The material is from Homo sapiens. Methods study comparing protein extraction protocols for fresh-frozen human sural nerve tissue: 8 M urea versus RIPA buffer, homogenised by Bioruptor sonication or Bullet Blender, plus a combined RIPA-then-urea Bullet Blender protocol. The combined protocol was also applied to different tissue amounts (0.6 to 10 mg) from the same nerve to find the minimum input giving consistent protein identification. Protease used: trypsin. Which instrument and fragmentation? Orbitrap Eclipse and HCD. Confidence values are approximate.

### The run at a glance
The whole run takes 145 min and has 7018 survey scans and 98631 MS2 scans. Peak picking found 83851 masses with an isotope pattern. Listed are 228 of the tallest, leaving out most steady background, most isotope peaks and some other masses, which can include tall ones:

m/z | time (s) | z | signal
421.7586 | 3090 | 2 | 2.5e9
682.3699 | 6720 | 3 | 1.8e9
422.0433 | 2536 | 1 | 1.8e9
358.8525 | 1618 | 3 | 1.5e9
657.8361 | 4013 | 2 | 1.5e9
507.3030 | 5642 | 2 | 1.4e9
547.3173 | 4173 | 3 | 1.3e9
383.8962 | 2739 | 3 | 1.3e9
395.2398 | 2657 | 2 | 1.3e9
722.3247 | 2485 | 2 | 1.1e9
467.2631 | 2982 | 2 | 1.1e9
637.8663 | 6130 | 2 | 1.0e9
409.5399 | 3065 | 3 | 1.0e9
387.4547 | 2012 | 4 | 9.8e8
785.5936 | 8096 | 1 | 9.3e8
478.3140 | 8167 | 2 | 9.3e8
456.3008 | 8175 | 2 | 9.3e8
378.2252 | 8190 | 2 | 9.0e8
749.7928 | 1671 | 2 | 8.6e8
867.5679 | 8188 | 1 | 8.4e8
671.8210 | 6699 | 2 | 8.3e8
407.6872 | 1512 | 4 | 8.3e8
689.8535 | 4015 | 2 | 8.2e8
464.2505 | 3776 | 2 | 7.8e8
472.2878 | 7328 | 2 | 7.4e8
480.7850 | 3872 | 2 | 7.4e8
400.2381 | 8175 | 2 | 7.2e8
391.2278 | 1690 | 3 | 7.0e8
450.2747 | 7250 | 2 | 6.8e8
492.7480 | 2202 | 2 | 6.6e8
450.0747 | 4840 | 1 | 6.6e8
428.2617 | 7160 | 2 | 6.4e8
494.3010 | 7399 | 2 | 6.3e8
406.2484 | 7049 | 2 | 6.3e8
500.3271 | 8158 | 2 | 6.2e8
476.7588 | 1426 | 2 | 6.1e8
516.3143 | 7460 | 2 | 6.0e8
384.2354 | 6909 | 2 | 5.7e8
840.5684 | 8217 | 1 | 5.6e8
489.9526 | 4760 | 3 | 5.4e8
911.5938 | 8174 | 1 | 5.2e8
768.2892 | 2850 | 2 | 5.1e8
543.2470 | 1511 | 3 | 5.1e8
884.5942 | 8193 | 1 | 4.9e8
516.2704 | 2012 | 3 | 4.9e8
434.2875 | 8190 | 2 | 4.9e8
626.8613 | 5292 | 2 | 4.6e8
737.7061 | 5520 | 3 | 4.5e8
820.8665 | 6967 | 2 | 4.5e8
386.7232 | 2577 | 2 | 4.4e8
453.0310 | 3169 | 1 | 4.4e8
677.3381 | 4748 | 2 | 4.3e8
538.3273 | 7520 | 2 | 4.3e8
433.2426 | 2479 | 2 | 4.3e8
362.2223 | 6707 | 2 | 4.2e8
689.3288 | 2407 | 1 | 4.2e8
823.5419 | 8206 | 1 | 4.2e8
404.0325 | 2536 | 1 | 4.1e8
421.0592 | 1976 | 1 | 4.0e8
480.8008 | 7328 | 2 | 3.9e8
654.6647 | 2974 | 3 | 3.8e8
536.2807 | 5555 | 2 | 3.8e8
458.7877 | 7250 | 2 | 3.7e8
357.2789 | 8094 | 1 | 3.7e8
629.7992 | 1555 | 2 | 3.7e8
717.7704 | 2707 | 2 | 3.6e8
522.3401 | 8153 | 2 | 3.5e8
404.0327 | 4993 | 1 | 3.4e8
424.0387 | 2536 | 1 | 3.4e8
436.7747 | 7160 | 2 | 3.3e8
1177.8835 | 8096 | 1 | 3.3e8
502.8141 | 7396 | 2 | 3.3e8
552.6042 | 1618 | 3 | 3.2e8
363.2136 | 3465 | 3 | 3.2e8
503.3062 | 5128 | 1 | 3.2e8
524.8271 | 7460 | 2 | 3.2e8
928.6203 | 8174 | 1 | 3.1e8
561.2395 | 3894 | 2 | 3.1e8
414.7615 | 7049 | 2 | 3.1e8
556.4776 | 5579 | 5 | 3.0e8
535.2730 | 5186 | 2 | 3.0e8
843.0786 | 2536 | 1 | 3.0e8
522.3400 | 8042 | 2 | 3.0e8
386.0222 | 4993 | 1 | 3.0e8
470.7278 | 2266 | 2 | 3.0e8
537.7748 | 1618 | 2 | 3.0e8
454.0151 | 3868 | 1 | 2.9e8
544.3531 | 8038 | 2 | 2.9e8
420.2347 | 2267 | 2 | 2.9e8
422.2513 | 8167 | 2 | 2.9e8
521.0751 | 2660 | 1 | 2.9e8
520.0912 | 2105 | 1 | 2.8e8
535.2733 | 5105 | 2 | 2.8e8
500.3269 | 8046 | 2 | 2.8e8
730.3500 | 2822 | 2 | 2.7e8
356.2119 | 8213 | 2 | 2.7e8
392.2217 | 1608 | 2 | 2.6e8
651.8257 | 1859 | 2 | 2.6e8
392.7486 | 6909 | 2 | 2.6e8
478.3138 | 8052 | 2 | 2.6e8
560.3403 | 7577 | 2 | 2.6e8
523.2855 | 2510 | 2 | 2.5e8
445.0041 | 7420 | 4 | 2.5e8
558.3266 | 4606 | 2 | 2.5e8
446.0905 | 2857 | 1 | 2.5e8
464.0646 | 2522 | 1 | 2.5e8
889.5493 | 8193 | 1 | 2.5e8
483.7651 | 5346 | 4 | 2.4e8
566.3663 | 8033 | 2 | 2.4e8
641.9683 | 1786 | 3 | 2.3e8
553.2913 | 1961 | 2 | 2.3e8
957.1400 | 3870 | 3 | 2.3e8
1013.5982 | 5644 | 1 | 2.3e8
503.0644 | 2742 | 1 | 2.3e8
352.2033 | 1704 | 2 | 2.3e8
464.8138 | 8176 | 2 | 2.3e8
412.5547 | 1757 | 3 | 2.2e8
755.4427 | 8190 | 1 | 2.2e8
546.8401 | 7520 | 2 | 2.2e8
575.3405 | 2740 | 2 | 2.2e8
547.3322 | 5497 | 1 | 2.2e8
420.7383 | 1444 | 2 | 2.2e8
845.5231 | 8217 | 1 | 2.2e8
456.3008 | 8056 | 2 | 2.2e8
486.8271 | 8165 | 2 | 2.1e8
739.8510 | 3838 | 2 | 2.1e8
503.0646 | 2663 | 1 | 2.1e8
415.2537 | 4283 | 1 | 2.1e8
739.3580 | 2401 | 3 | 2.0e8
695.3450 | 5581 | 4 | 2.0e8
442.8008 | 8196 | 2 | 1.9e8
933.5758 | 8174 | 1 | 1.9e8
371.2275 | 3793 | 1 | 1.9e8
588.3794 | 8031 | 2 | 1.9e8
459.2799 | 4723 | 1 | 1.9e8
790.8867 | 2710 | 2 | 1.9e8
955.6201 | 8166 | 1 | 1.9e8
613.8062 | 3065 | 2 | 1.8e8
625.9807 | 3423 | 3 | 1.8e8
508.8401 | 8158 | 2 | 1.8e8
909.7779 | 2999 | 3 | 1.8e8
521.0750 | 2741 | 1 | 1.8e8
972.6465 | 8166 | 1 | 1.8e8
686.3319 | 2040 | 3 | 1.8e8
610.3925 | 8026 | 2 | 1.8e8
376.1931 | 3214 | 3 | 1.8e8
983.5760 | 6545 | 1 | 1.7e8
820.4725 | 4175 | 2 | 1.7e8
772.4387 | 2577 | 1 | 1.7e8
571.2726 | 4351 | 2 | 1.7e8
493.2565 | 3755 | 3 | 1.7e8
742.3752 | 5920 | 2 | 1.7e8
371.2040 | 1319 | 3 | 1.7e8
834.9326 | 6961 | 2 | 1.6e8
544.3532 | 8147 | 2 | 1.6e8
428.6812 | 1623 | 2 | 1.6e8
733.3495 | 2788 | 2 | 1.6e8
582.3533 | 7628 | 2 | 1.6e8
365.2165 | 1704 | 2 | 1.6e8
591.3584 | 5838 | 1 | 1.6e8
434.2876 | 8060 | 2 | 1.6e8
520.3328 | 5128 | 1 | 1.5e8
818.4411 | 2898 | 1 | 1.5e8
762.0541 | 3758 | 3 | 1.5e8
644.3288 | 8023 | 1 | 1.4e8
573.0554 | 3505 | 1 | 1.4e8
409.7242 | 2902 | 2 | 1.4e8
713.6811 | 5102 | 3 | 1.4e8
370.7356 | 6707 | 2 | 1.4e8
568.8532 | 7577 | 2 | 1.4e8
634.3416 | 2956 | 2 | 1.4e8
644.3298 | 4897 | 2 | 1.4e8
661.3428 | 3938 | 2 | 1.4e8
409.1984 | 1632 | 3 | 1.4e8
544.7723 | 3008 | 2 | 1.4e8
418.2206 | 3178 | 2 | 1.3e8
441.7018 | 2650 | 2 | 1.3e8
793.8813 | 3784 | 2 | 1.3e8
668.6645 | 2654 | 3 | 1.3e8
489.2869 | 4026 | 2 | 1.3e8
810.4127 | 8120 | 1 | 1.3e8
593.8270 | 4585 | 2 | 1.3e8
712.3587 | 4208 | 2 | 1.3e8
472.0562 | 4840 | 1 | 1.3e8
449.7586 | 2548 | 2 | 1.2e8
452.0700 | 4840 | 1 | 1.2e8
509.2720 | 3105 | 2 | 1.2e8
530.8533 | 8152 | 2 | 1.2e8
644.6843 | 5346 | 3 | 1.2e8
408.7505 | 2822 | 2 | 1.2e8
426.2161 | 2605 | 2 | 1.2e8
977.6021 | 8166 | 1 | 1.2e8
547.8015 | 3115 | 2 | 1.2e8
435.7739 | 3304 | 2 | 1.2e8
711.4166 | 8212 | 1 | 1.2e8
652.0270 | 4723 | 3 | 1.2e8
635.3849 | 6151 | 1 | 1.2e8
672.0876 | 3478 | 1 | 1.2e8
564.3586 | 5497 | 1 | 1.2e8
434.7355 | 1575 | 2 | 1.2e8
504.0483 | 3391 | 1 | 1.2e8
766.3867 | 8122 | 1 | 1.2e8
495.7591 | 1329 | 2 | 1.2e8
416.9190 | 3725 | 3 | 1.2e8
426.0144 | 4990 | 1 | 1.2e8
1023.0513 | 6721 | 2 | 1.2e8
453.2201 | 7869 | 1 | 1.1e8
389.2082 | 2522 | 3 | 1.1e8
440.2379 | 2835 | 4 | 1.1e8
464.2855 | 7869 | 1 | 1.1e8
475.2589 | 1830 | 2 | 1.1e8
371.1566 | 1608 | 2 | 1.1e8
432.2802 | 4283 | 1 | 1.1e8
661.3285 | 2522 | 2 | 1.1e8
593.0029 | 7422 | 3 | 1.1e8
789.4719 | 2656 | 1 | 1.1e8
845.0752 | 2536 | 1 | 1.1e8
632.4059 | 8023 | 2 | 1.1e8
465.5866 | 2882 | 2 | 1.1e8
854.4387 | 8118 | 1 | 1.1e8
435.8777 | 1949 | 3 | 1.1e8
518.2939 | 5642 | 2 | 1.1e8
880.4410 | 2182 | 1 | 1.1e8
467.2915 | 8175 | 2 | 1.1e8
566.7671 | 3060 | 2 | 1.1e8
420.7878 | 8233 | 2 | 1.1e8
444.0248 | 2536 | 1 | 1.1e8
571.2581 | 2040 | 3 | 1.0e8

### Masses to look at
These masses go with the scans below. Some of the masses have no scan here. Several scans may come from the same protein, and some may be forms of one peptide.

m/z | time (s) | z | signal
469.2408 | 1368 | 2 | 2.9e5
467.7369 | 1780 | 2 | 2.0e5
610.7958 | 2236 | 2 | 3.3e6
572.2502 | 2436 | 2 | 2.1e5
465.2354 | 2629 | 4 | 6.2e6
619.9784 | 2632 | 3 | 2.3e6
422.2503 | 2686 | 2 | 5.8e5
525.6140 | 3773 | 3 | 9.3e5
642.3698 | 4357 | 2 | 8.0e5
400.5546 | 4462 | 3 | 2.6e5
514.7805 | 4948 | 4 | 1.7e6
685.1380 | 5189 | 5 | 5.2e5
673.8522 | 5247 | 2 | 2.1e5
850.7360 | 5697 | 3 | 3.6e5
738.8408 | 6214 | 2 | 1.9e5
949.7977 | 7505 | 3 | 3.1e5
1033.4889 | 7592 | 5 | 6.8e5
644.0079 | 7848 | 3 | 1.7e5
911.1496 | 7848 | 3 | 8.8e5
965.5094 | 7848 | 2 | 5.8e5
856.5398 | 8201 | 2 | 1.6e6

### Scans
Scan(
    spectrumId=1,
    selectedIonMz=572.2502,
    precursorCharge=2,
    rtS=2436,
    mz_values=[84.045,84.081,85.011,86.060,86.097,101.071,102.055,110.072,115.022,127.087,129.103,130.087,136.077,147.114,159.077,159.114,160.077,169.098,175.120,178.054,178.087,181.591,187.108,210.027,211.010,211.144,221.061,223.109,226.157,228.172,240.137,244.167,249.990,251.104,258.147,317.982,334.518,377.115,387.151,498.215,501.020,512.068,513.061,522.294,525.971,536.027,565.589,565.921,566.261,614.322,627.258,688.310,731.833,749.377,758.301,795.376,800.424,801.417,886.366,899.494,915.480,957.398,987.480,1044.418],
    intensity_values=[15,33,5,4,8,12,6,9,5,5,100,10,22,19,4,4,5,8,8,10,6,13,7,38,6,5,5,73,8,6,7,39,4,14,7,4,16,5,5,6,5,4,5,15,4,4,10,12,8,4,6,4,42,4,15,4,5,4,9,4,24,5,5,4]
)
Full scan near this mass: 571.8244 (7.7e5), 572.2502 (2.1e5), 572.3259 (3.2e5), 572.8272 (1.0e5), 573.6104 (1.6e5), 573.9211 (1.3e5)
Sequences that fit:
1) VSAQMEYC(cam)R, strong, 90%
Protein: Fibrinogen beta chain (FGB, P02675)
Identified fragments: y1 at 175.120, y3 at 498.215, y4 at 627.258, y5 at 758.301, y6 at 886.366, y7 at 957.398, b2 at 187.108, b3 at 258.147, b2-H2O at 169.098, b3-H2O at 240.137, a2 at 159.114, E-H2O immonium at 84.045, Q immonium at 101.071, E immonium at 102.055, Y immonium at 136.077

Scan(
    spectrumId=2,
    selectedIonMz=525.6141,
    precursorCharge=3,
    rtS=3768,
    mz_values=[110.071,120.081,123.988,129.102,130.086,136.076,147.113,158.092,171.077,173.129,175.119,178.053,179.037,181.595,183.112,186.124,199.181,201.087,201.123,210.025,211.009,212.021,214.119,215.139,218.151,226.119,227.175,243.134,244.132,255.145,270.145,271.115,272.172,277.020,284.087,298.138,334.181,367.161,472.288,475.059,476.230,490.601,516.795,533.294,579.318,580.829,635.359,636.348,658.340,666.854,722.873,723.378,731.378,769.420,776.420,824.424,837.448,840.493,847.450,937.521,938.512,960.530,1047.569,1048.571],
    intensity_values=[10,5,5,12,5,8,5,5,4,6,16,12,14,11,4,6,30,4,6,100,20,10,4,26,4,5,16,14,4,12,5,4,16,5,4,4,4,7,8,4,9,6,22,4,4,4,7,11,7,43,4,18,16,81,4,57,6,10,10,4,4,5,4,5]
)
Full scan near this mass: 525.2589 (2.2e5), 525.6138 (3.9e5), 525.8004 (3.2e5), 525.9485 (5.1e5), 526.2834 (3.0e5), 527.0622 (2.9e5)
Sequences that fit:
1) LEGDLSLADKDVTAK, very strong, 99%
Protein: Protein AHNAK2 (AHNAK2, Q8IVF2)
Identified fragments: y1 at 147.113, y2 at 218.151, y5 at 533.294, y7 at 776.420, y8 at 847.450, y9 at 960.530, y10 at 1047.569, y11++ at 580.829, y13++ at 666.854, y14++ at 731.378, b2 at 243.134, y1-H2O at 129.102, y1-NH3 at 130.086, y2-NH3 at 201.123, y13-NH3++ at 658.340, y14-NH3++ at 722.873, a2 at 215.139, y10 iso1 at 1048.571

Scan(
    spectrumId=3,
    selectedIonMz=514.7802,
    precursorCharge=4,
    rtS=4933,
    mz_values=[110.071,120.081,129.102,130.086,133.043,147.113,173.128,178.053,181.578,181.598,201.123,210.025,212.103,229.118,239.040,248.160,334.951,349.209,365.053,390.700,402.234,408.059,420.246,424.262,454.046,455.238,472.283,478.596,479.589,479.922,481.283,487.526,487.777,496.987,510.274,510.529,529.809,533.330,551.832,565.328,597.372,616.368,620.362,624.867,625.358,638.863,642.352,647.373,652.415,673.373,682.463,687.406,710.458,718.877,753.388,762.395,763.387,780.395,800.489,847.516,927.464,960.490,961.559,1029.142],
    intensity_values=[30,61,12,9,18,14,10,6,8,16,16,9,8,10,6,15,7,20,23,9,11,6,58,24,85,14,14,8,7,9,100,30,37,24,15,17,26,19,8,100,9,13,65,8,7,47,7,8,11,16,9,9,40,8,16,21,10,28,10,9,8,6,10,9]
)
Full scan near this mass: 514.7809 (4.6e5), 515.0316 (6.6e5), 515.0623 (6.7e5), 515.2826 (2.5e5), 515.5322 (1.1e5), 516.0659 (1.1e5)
Sequences that fit:
1) VRVELLHNPAFC(cam)SLATTK, very strong, 99%
Protein: Complement C3 (C3, P01024)
Identified fragments: y1 at 147.113, y2 at 248.160, y3 at 349.209, y4 at 420.246, y5 at 533.330, y6 at 620.362, y7 at 780.395, y7++ at 390.700, y8 at 927.464, b5 at 597.372, b6 at 710.458, b7 at 847.516, b7++ at 424.262, b8 at 961.559, b8++ at 481.283, b9++ at 529.809, b10++ at 565.328, b11++ at 638.863, b12++ at 718.877, b12+++ at 479.589, b13++ at 762.395, y1-H2O at 129.102, y1-NH3 at 130.086, y4-H2O at 402.234, b2-NH3++ at 120.081, b8-H2O++ at 472.283, b13-H2O++ at 753.388, a6 at 682.463, precursor-H2O++++ at 510.274, precursor-NH3++++ at 510.529, int SL-CO at 173.128, int SL at 201.123, int NP at 212.103, int VE at 229.118, H immonium at 110.071, C(cam) immonium at 133.043, b12+++ iso1 at 479.922

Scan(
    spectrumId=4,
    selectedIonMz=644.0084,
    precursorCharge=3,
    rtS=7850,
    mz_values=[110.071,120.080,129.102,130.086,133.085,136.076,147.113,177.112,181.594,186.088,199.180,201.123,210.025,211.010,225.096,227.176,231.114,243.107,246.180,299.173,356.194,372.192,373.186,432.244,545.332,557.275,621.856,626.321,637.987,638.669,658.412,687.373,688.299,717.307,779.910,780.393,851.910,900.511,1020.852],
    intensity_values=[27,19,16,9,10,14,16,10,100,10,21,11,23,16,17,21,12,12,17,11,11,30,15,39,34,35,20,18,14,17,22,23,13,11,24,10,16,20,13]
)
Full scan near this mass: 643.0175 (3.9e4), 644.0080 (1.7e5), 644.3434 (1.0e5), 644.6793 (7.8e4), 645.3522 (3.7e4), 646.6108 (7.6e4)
Sequences that fit:
1) (pyro)-QFLGQMTQLNQLLGEVK, very strong, 99%
Protein: Thrombospondin-4 (THBS4, P35443)
Identified fragments: y1 at 147.113, y2 at 246.180, y4 at 432.244, y5 at 545.332, y6 at 658.412, y8 at 900.511, y11++ at 621.856, y12++ at 687.373, y14++ at 779.910, b3 at 372.192, b5 at 557.275, b6 at 688.299, y1-H2O at 129.102, y1-NH3 at 130.086, a2 at 231.114, int GQ at 186.088, int LL-CO at 199.180, int LL at 227.176, int NQ at 243.107, int LGQ at 299.173, int QLN at 356.194, F immonium at 120.080

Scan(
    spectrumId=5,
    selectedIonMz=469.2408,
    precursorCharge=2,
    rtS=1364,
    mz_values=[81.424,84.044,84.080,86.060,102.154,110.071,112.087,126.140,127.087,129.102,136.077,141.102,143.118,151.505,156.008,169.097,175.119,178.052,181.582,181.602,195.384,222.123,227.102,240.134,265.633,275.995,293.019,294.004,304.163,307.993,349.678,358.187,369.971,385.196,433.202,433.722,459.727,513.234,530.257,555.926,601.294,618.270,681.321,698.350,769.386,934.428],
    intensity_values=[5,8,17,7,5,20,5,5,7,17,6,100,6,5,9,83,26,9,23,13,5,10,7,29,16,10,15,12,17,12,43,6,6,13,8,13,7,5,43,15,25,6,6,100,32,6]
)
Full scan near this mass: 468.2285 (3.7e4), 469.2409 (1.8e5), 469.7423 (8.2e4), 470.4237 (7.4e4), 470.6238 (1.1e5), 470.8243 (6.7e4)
Sequences that fit:
1) APAPAPEER, very strong, 99%
Protein: Adipocyte enhancer-binding protein 1 (AEBP1, Q8IUX7)
Identified fragments: y1 at 175.119, y2 at 304.163, y3 at 433.202, y4 at 530.257, y4++ at 265.633, y5 at 601.294, y6 at 698.350, y6++ at 349.678, y7 at 769.386, y7++ at 385.196, y8++ at 433.722, b2 at 169.097, b3 at 240.134, y4-NH3 at 513.234, y6-NH3 at 681.321, b3-H2O at 222.123, a2 at 141.102, int PE at 227.102, E-H2O immonium at 84.044, R-NH3 immonium at 112.087

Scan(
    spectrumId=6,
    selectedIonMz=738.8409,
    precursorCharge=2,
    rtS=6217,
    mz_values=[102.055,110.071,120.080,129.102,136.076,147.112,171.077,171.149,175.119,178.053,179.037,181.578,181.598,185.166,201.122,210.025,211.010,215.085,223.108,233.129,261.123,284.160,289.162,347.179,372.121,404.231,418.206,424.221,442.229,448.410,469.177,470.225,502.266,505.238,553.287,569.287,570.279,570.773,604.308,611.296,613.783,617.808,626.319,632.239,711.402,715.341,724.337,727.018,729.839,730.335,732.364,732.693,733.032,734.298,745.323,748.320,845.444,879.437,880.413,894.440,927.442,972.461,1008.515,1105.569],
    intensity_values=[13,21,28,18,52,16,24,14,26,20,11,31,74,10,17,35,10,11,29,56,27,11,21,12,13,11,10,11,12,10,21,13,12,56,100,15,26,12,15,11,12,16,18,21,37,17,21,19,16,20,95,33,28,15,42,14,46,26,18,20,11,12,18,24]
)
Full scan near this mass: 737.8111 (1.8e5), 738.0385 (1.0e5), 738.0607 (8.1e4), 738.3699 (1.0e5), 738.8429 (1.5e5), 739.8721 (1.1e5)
Sequences that fit:
1) C(pyrocam)VEPYIQVSENR, moderate, 75%
Protein: EGF-containing fibulin-like extracellular matrix protein 2 (EFEMP2, O95967), if the peptide is right
Identified fragments: y1 at 175.119, y2 at 289.162, y3 at 418.206, y4 at 505.238, y5 at 604.308, y6 at 732.364, y7 at 845.444, y8 at 1008.515, y9 at 1105.569, y9++ at 553.287, y10++ at 617.808, b3 at 372.121, b4 at 469.177, b5 at 632.239, b6 at 745.323, b8 at 972.461, y6-NH3 at 715.341, a2 at 215.085, precursor-H2O++ at 729.839, precursor-NH3++ at 730.335, int PY-CO at 233.129, int PY at 261.123, int PYIQ at 502.266, E immonium at 102.055, Y immonium at 136.076

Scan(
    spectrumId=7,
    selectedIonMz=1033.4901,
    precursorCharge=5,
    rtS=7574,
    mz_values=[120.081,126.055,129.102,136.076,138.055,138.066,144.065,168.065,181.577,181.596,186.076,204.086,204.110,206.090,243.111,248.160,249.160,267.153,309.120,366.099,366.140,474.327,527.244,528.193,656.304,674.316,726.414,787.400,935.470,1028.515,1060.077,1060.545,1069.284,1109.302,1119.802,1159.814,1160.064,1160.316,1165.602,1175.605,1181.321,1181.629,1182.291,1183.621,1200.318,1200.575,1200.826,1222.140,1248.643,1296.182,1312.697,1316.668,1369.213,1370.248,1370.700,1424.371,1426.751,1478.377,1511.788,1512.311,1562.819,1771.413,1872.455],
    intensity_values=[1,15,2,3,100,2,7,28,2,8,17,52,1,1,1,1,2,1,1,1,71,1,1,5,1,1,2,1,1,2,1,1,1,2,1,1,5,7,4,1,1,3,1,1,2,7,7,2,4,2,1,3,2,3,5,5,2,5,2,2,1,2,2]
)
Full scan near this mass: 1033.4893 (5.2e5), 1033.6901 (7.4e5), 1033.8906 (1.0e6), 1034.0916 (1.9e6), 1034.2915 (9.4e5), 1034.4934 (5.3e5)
Sequences that fit:
1) YLGN(HexNAc4Hex5)ATAIFFLPDEGKLQHLENELTHDIITK, strong, 90%
Protein: Alpha-1-antitrypsin (SERPINA1, P01009)
Identified fragments: y2 at 248.160, y4 at 474.327, y6 at 726.414, y10 at 1183.621, y13 at 1562.819, y20++ at 1165.602, y21++ at 1222.140, y23++ at 1369.213, y26++ at 1511.788, y1-H2O at 129.102, b7-NH3 at 674.316, b8-NH3 at 787.400, a2 at 249.160, ox HexNAc fragment at 138.055, ox HexNAc fragment at 144.065, ox HexNAc-2H2O at 168.065, ox HexNAc-H2O at 186.076, ox HexNAc at 204.086, ox HexHexNAc at 366.140, ox Hex2HexNAc at 528.193, Y1+++ at 1248.643, Y4+++ at 1424.371, Y5+++ at 1478.377, Y1++ at 1872.455, int GNA at 243.111, int PDEGK at 527.244, F immonium at 120.081, Y immonium at 136.076

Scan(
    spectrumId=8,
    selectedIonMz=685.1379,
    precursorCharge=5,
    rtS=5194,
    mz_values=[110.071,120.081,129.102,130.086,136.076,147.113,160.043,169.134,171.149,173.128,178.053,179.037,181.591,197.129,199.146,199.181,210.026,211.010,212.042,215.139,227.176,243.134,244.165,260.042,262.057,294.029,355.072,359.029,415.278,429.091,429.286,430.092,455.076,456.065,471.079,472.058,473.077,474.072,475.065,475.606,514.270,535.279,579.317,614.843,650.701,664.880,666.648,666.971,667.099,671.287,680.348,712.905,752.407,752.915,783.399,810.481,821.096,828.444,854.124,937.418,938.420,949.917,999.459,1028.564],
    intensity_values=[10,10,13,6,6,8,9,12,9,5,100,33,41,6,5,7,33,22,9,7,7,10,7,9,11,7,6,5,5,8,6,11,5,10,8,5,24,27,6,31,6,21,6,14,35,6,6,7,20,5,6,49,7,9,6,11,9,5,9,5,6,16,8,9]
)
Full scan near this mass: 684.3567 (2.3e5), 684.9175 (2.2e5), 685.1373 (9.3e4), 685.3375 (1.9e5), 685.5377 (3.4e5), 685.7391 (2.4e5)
Sequences that fit: not identified

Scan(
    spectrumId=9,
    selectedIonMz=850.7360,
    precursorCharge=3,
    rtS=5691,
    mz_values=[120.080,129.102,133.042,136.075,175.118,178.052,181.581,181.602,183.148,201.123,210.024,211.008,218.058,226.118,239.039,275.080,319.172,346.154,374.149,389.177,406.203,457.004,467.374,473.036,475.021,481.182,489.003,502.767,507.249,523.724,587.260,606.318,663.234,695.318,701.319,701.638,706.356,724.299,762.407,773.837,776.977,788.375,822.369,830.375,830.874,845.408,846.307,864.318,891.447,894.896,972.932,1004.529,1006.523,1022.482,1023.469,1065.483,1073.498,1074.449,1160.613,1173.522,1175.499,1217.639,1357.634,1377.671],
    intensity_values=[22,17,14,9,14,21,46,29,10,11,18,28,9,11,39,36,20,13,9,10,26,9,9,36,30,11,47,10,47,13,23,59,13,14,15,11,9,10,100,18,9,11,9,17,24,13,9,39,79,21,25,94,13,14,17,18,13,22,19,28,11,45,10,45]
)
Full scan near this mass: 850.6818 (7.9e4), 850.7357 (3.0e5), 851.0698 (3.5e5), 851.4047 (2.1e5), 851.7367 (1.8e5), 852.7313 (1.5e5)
Sequences that fit:
1) DSC(cam)KGDSGGPLVC(cam)GGVLEGVVTSGSR, very strong, 99%
Protein: Complement factor D (CFD, P00746)
Identified fragments: y1 at 175.118, y3 at 319.172, y4 at 406.203, y5 at 507.249, y6 at 606.318, y8 at 762.407, y9 at 891.447, y10 at 1004.529, y10++ at 502.767, y12 at 1160.613, y13 at 1217.639, y14 at 1377.671, b6 at 663.234, b9 at 864.318, b10++ at 481.182, b11 at 1074.449, b12 at 1173.522, b12++ at 587.260, b15++ at 724.299, b16++ at 773.837, b17++ at 830.375, b18++ at 894.896, b20++ at 972.932, b21++ at 1022.482, y4-NH3 at 389.177, b9-H2O at 846.307, int VT at 201.123, int C(cam)G at 218.058, int C(cam)GG at 275.080, int C(cam)KG at 346.154, int VC(cam)GG at 374.149, C(cam) immonium at 133.042, b17++ iso1 at 830.874

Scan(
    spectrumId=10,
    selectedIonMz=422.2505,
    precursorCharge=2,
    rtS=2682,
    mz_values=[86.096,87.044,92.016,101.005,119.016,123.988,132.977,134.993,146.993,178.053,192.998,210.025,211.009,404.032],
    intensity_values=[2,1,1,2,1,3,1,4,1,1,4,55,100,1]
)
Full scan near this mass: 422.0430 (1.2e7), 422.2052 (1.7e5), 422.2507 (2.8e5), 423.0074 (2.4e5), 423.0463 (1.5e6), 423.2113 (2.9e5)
Sequences that fit: unidentified

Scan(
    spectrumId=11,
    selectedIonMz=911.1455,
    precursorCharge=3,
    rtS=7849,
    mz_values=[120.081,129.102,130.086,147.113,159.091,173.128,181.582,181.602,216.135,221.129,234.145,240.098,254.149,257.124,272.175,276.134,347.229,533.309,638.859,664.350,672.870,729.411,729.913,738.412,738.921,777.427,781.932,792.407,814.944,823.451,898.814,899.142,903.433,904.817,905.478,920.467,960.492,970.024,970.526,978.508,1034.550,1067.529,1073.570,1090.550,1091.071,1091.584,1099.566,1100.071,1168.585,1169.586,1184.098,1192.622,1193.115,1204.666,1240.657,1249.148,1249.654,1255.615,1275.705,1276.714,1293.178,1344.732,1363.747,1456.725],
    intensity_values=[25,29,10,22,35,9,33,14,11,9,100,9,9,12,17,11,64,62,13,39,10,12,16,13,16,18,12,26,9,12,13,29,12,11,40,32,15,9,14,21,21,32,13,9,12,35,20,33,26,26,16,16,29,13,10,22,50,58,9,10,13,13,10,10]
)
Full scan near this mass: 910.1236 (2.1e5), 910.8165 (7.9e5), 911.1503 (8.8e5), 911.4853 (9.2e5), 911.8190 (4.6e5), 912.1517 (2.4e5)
Sequences that fit:
1) KYSVWIGGSILASLSTFQQMWISK isolated at M+1, strong, 90%
Protein: Actin, cytoplasmic 2 (ACTG1, P63261) (or a close relative)
Identified fragments: y1 at 147.113, y2 at 234.145, y3 at 347.229, y4 at 533.309, y6 at 792.407, y7 at 920.467, y8 at 1067.529, y9 at 1168.585, y10 at 1255.615, b5 at 664.350, b6 at 777.427, b9 at 978.508, b10 at 1091.584, b11 at 1204.666, b12 at 1275.705, b14++ at 738.412, b15++ at 781.932, b18++ at 970.024, b20++ at 1099.566, b21++ at 1192.622, b22++ at 1249.148, y1-H2O at 129.102, y1-NH3 at 130.086, y2-H2O at 216.135, y7-NH3 at 903.433, y23-NH3++ at 1293.178, b9-H2O at 960.492, b10-H2O at 1073.570, b13-H2O at 1344.732, b13-H2O++ at 672.870, b14-H2O++ at 729.411, b14-NH3++ at 729.913, b16-H2O++ at 823.451, b20-H2O++ at 1090.550, b20-NH3++ at 1091.071, b21-NH3++ at 1184.098, b22-NH3++ at 1240.657, precursor-H2O+++ at 904.817, int QQ at 257.124, int FQ at 276.134, F immonium at 120.081, W immonium at 159.091, b18++ iso1 at 970.526, b20++ iso1 at 1100.071, y9 iso1 at 1169.586, b21++ iso1 at 1193.115, b22++ iso1 at 1249.654, b12 iso1 at 1276.714

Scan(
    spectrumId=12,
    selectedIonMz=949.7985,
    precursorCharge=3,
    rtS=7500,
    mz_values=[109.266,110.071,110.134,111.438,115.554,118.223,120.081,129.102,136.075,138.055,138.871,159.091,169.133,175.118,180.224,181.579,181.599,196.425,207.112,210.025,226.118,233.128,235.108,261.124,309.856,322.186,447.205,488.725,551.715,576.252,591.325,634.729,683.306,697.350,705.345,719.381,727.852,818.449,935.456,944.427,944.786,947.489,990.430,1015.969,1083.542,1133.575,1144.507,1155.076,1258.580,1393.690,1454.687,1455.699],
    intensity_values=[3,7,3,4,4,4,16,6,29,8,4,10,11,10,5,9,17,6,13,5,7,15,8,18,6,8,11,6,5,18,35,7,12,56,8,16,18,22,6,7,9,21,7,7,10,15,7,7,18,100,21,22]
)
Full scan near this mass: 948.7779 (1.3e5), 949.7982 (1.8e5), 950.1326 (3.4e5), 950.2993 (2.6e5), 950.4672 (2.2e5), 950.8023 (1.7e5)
Sequences that fit:
1) AYYN(deam)GISLFNNPVPYWEVQPATFR, moderate, 80%
Protein: Biglycan (BGN, P21810), if the peptide is right
Identified fragments: y1 at 175.118, y2 at 322.186, y5 at 591.325, y6 at 719.381, y7 at 818.449, y8 at 947.489, y9 at 1133.575, y11 at 1393.690, y11++ at 697.350, b2 at 235.108, b6 at 683.306, b11 at 1258.580, b13 at 1454.687, a2 at 207.112, int QP at 226.118, int PY-CO at 233.128, int PY at 261.124, int PYW at 447.205, F immonium at 120.081, Y immonium at 136.075, W immonium at 159.091, b13 iso1 at 1455.699

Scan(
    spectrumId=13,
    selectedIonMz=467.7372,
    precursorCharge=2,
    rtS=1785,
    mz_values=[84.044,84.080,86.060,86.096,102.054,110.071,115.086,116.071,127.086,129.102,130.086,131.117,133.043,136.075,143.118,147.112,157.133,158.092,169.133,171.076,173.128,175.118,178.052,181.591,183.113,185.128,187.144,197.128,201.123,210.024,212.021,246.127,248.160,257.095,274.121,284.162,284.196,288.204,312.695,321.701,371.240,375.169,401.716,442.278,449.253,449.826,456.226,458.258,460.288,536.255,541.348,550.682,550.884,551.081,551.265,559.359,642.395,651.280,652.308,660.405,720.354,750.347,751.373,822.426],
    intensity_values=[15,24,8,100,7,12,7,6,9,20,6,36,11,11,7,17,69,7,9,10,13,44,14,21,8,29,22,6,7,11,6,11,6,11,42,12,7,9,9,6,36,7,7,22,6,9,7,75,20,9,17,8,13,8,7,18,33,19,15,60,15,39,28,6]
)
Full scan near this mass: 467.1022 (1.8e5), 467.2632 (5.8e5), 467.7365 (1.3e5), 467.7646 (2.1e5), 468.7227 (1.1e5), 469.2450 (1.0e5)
Sequences that fit:
1) ALVDGC(cam)ATK, very strong, 99%
Protein: Collagen alpha-1(V) chain (COL5A1, P20908)
Identified fragments: y1 at 147.112, y2 at 248.160, y6 at 651.280, y7 at 750.347, b2 at 185.128, b3 at 284.196, y1-H2O at 129.102, y1-NH3 at 130.086, a2 at 157.133, K-NH3 immonium at 84.080, L/I immonium at 86.096, C(cam) immonium at 133.043

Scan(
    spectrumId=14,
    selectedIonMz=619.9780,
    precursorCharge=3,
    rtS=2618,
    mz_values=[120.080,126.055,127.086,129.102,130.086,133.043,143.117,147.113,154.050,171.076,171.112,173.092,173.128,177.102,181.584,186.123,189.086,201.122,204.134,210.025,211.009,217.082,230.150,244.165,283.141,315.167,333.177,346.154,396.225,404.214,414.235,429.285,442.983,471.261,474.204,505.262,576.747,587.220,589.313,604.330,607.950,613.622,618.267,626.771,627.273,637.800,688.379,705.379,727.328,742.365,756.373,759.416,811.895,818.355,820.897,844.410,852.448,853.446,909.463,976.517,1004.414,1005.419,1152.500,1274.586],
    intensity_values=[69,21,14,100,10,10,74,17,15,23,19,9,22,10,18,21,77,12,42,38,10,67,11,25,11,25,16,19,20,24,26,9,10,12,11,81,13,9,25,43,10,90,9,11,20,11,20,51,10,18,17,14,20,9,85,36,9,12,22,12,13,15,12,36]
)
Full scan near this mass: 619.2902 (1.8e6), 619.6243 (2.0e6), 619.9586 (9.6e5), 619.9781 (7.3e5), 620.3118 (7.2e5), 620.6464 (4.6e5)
Sequences that fit:
1) AVGDKLPEC(cam)EAVC(cam)GKPK, very strong, 99%
Protein: Haptoglobin (HP, P00738) (or a close relative)
Identified fragments: y1 at 147.113, y2 at 244.165, y4 at 429.285, y5 at 589.313, y6 at 688.379, y7 at 759.416, y11 at 1274.586, y11++ at 637.800, y15++ at 844.410, b2 at 171.112, b5 at 471.261, y1-H2O at 129.102, y1-NH3 at 130.086, a2 at 143.117, C(cam) immonium at 133.043
Probable co-eluting peptide: SEETKENEGFTVTAEGK, 3+, precursor 619.29. Ions: y2 at 204.134, b2 at 217.082, y3 at 333.177, y4 at 404.214, y5 at 505.262, y6 at 604.330, y7 at 705.379, b7 at 818.355, y8 at 852.448, y9 at 909.463, b9 at 1004.414

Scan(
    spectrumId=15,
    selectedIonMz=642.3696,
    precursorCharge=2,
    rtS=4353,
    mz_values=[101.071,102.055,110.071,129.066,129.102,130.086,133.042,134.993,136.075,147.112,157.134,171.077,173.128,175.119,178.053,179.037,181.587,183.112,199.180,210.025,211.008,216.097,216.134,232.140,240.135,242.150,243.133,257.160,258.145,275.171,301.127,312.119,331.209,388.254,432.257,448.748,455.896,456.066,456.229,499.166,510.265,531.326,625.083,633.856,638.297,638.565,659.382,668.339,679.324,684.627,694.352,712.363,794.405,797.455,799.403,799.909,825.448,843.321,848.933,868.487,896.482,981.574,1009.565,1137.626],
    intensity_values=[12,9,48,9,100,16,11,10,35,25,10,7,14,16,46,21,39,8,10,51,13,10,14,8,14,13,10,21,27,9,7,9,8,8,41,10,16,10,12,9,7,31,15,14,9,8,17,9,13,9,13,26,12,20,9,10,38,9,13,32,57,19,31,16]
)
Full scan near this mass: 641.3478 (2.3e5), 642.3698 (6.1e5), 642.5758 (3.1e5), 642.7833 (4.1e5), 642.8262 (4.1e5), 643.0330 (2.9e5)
Sequences that fit:
1) (pyro)-QRLETTLALQK, very strong, 99%
Protein: Spectrin beta chain, erythrocytic (SPTB, P11277)
Identified fragments: y1 at 147.112, y2 at 275.171, y3 at 388.254, b4 at 510.265, b6 at 712.363, b7 at 825.448, b8 at 896.482, b8++ at 448.748, b9 at 1009.565, b10 at 1137.626, y1-H2O at 129.102, y1-NH3 at 130.086, y2-H2O at 257.160, y2-NH3 at 258.145, b6-H2O at 694.352, a7 at 797.455, a8 at 868.487, a9 at 981.574, precursor-NH3++ at 633.856, Q immonium at 101.071, E immonium at 102.055

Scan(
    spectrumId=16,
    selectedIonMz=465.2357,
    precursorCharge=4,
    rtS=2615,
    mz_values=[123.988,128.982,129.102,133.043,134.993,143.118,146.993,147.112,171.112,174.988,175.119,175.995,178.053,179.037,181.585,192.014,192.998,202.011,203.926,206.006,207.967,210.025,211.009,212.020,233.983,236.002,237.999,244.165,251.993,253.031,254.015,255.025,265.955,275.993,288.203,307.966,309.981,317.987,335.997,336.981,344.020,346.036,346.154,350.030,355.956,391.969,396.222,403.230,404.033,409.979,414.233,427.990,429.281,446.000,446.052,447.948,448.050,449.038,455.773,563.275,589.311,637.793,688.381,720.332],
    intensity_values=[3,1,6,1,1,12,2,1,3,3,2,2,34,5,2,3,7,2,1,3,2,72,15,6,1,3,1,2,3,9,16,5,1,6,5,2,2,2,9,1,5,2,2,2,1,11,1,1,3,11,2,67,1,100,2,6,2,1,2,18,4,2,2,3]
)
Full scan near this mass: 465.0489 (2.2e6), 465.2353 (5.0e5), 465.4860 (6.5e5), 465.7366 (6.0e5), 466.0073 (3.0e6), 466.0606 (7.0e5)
Same neutral mass as scan 14, at another charge and at about the same time. The peaks in common include scan 14's b2, y1, y2, y4, y5, y6 and y11++.
Sequences that fit:
1) AVGDKLPEC(cam)EAVC(cam)GKPK, strong, 90%
Protein: Haptoglobin (HP, P00738) (or a close relative)
Identified fragments: y1 at 147.112, y2 at 244.165, y4 at 429.281, y5 at 589.311, y6 at 688.381, y11++ at 637.793, y15+++ at 563.275, b2 at 171.112, y1-H2O at 129.102, a2 at 143.118, C(cam) immonium at 133.043

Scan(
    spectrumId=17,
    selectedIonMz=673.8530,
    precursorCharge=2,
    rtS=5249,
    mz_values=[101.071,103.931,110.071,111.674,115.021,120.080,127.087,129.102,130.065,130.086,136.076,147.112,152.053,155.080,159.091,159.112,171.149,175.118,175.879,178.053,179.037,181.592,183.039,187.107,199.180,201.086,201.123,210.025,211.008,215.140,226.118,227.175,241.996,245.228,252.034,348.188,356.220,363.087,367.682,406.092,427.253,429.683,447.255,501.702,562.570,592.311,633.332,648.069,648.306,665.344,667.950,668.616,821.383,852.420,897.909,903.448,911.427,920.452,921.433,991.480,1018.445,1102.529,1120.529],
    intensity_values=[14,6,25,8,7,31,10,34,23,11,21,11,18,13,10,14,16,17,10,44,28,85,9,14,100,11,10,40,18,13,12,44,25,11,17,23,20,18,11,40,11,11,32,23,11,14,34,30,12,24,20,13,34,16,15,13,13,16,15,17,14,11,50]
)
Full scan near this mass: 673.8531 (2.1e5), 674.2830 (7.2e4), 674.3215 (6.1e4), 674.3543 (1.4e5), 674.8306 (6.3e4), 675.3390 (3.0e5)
Sequences that fit:
1) LIEAVDNMLSNK, very strong, 99%
Protein: EH domain-containing protein 4 (EHD4, Q9H223)
Identified fragments: y1 at 147.112, y3 at 348.188, y5 at 592.311, y7 at 821.383, y8 at 920.452, y9 at 991.480, y10 at 1120.529, b2 at 227.175, b3 at 356.220, b4 at 427.253, y1-H2O at 129.102, y1-NH3 at 130.086, y10-H2O at 1102.529, a2 at 199.180, precursor-NH3++ at 665.344

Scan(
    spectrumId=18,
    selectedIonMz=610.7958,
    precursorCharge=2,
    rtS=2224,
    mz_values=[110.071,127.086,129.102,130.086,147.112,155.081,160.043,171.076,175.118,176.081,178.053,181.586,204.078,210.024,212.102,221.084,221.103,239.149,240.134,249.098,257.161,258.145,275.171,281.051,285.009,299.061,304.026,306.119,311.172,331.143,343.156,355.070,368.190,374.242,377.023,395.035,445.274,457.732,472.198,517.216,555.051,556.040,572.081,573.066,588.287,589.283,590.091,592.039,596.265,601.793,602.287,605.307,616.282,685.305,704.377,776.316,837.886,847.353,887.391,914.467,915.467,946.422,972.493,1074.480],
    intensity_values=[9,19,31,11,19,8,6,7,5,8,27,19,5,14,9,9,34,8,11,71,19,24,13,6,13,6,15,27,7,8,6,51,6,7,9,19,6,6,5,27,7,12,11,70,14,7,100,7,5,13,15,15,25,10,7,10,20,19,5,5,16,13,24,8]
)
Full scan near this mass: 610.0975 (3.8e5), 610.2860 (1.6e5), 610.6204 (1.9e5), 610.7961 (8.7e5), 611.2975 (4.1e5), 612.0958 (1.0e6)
Sequences that fit:
1) (pyro)-QHGPNVC(cam)AVQK, very strong, 99%
Protein: Transforming growth factor-beta-induced protein ig-h3 (TGFBI, Q15582)
Identified fragments: y1 at 147.112, y2 at 275.171, y3 at 374.242, y4 at 445.274, y5 at 605.307, y6 at 704.377, y8 at 915.467, y9 at 972.493, b2 at 249.098, b3 at 306.119, b5 at 517.216, b6 at 616.282, b7 at 776.316, b8 at 847.353, b9 at 946.422, b10 at 1074.480, y1-H2O at 129.102, y1-NH3 at 130.086, y2-H2O at 257.161, y2-NH3 at 258.145, y5-NH3 at 588.287, a2 at 221.103, precursor-H2O++ at 601.793, precursor-NH3++ at 602.287, int GP-CO at 127.086, int GP at 155.081, int PN at 212.102, int PNV at 311.172, int VC(cam)A at 331.143, int GPNV at 368.190, H immonium at 110.071

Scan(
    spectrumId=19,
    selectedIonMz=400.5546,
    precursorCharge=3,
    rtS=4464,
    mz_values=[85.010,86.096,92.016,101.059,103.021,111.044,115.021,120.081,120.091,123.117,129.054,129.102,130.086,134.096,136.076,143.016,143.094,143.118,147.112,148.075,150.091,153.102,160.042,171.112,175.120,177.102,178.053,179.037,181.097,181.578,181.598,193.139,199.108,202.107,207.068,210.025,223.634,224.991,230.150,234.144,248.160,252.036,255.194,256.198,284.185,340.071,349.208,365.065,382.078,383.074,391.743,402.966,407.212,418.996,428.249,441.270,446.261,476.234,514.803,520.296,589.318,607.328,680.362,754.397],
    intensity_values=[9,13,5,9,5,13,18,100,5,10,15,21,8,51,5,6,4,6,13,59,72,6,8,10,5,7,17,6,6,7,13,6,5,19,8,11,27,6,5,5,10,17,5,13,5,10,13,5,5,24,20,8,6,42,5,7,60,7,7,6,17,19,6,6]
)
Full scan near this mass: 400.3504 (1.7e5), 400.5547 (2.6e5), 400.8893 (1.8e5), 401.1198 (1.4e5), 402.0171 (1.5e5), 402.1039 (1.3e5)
Sequences that fit:
1) FKMLSFGVSAL, weak, 50%
Protein: Protein AHNAK2 (AHNAK2, Q8IVF2), if the peptide is right
Identified fragments: y5 at 446.261, y7 at 680.362, b3 at 407.212, b4 at 520.296, b5 at 607.328, b6 at 754.397, y5-H2O at 428.249, b5-H2O at 589.318, L/I immonium at 86.096, F immonium at 120.081

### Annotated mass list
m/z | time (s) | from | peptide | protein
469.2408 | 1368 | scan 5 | APAPAPEER | AEBP1
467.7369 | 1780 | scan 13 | ALVDGC(cam)ATK | COL5A1
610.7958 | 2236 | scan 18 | (pyro)-QHGPNVC(cam)AVQK | TGFBI
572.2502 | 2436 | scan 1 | VSAQMEYC(cam)R | FGB
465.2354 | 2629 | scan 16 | AVGDKLPEC(cam)EAVC(cam)GKPK | HP (or a close relative)
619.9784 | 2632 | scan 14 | AVGDKLPEC(cam)EAVC(cam)GKPK | HP (or a close relative)
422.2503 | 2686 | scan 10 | unlabelled | -
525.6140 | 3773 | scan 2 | LEGDLSLADKDVTAK | AHNAK2
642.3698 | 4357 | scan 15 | (pyro)-QRLETTLALQK | SPTB
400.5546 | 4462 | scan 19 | FKMLSFGVSAL (uncertain) | AHNAK2, if the peptide is right
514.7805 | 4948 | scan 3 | VRVELLHNPAFC(cam)SLATTK | C3
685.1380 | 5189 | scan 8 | unlabelled | -
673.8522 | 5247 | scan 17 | LIEAVDNMLSNK | EHD4
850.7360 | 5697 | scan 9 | DSC(cam)KGDSGGPLVC(cam)GGVLEGVVTSGSR | CFD
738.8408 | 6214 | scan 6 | C(pyrocam)VEPYIQVSENR (uncertain) | EFEMP2, if the peptide is right
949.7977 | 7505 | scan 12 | AYYN(deam)GISLFNNPVPYWEVQPATFR (uncertain) | BGN, if the peptide is right
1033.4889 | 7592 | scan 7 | YLGN(HexNAc4Hex5)ATAIFFLPDEGKLQHLENELTHDIITK | SERPINA1
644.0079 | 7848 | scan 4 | (pyro)-QFLGQMTQLNQLLGEVK | THBS4
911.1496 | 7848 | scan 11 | KYSVWIGGSILASLSTFQQMWISK isolated at M+1 | ACTG1 (or a close relative)
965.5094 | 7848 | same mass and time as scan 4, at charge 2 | (pyro)-QFLGQMTQLNQLLGEVK | THBS4
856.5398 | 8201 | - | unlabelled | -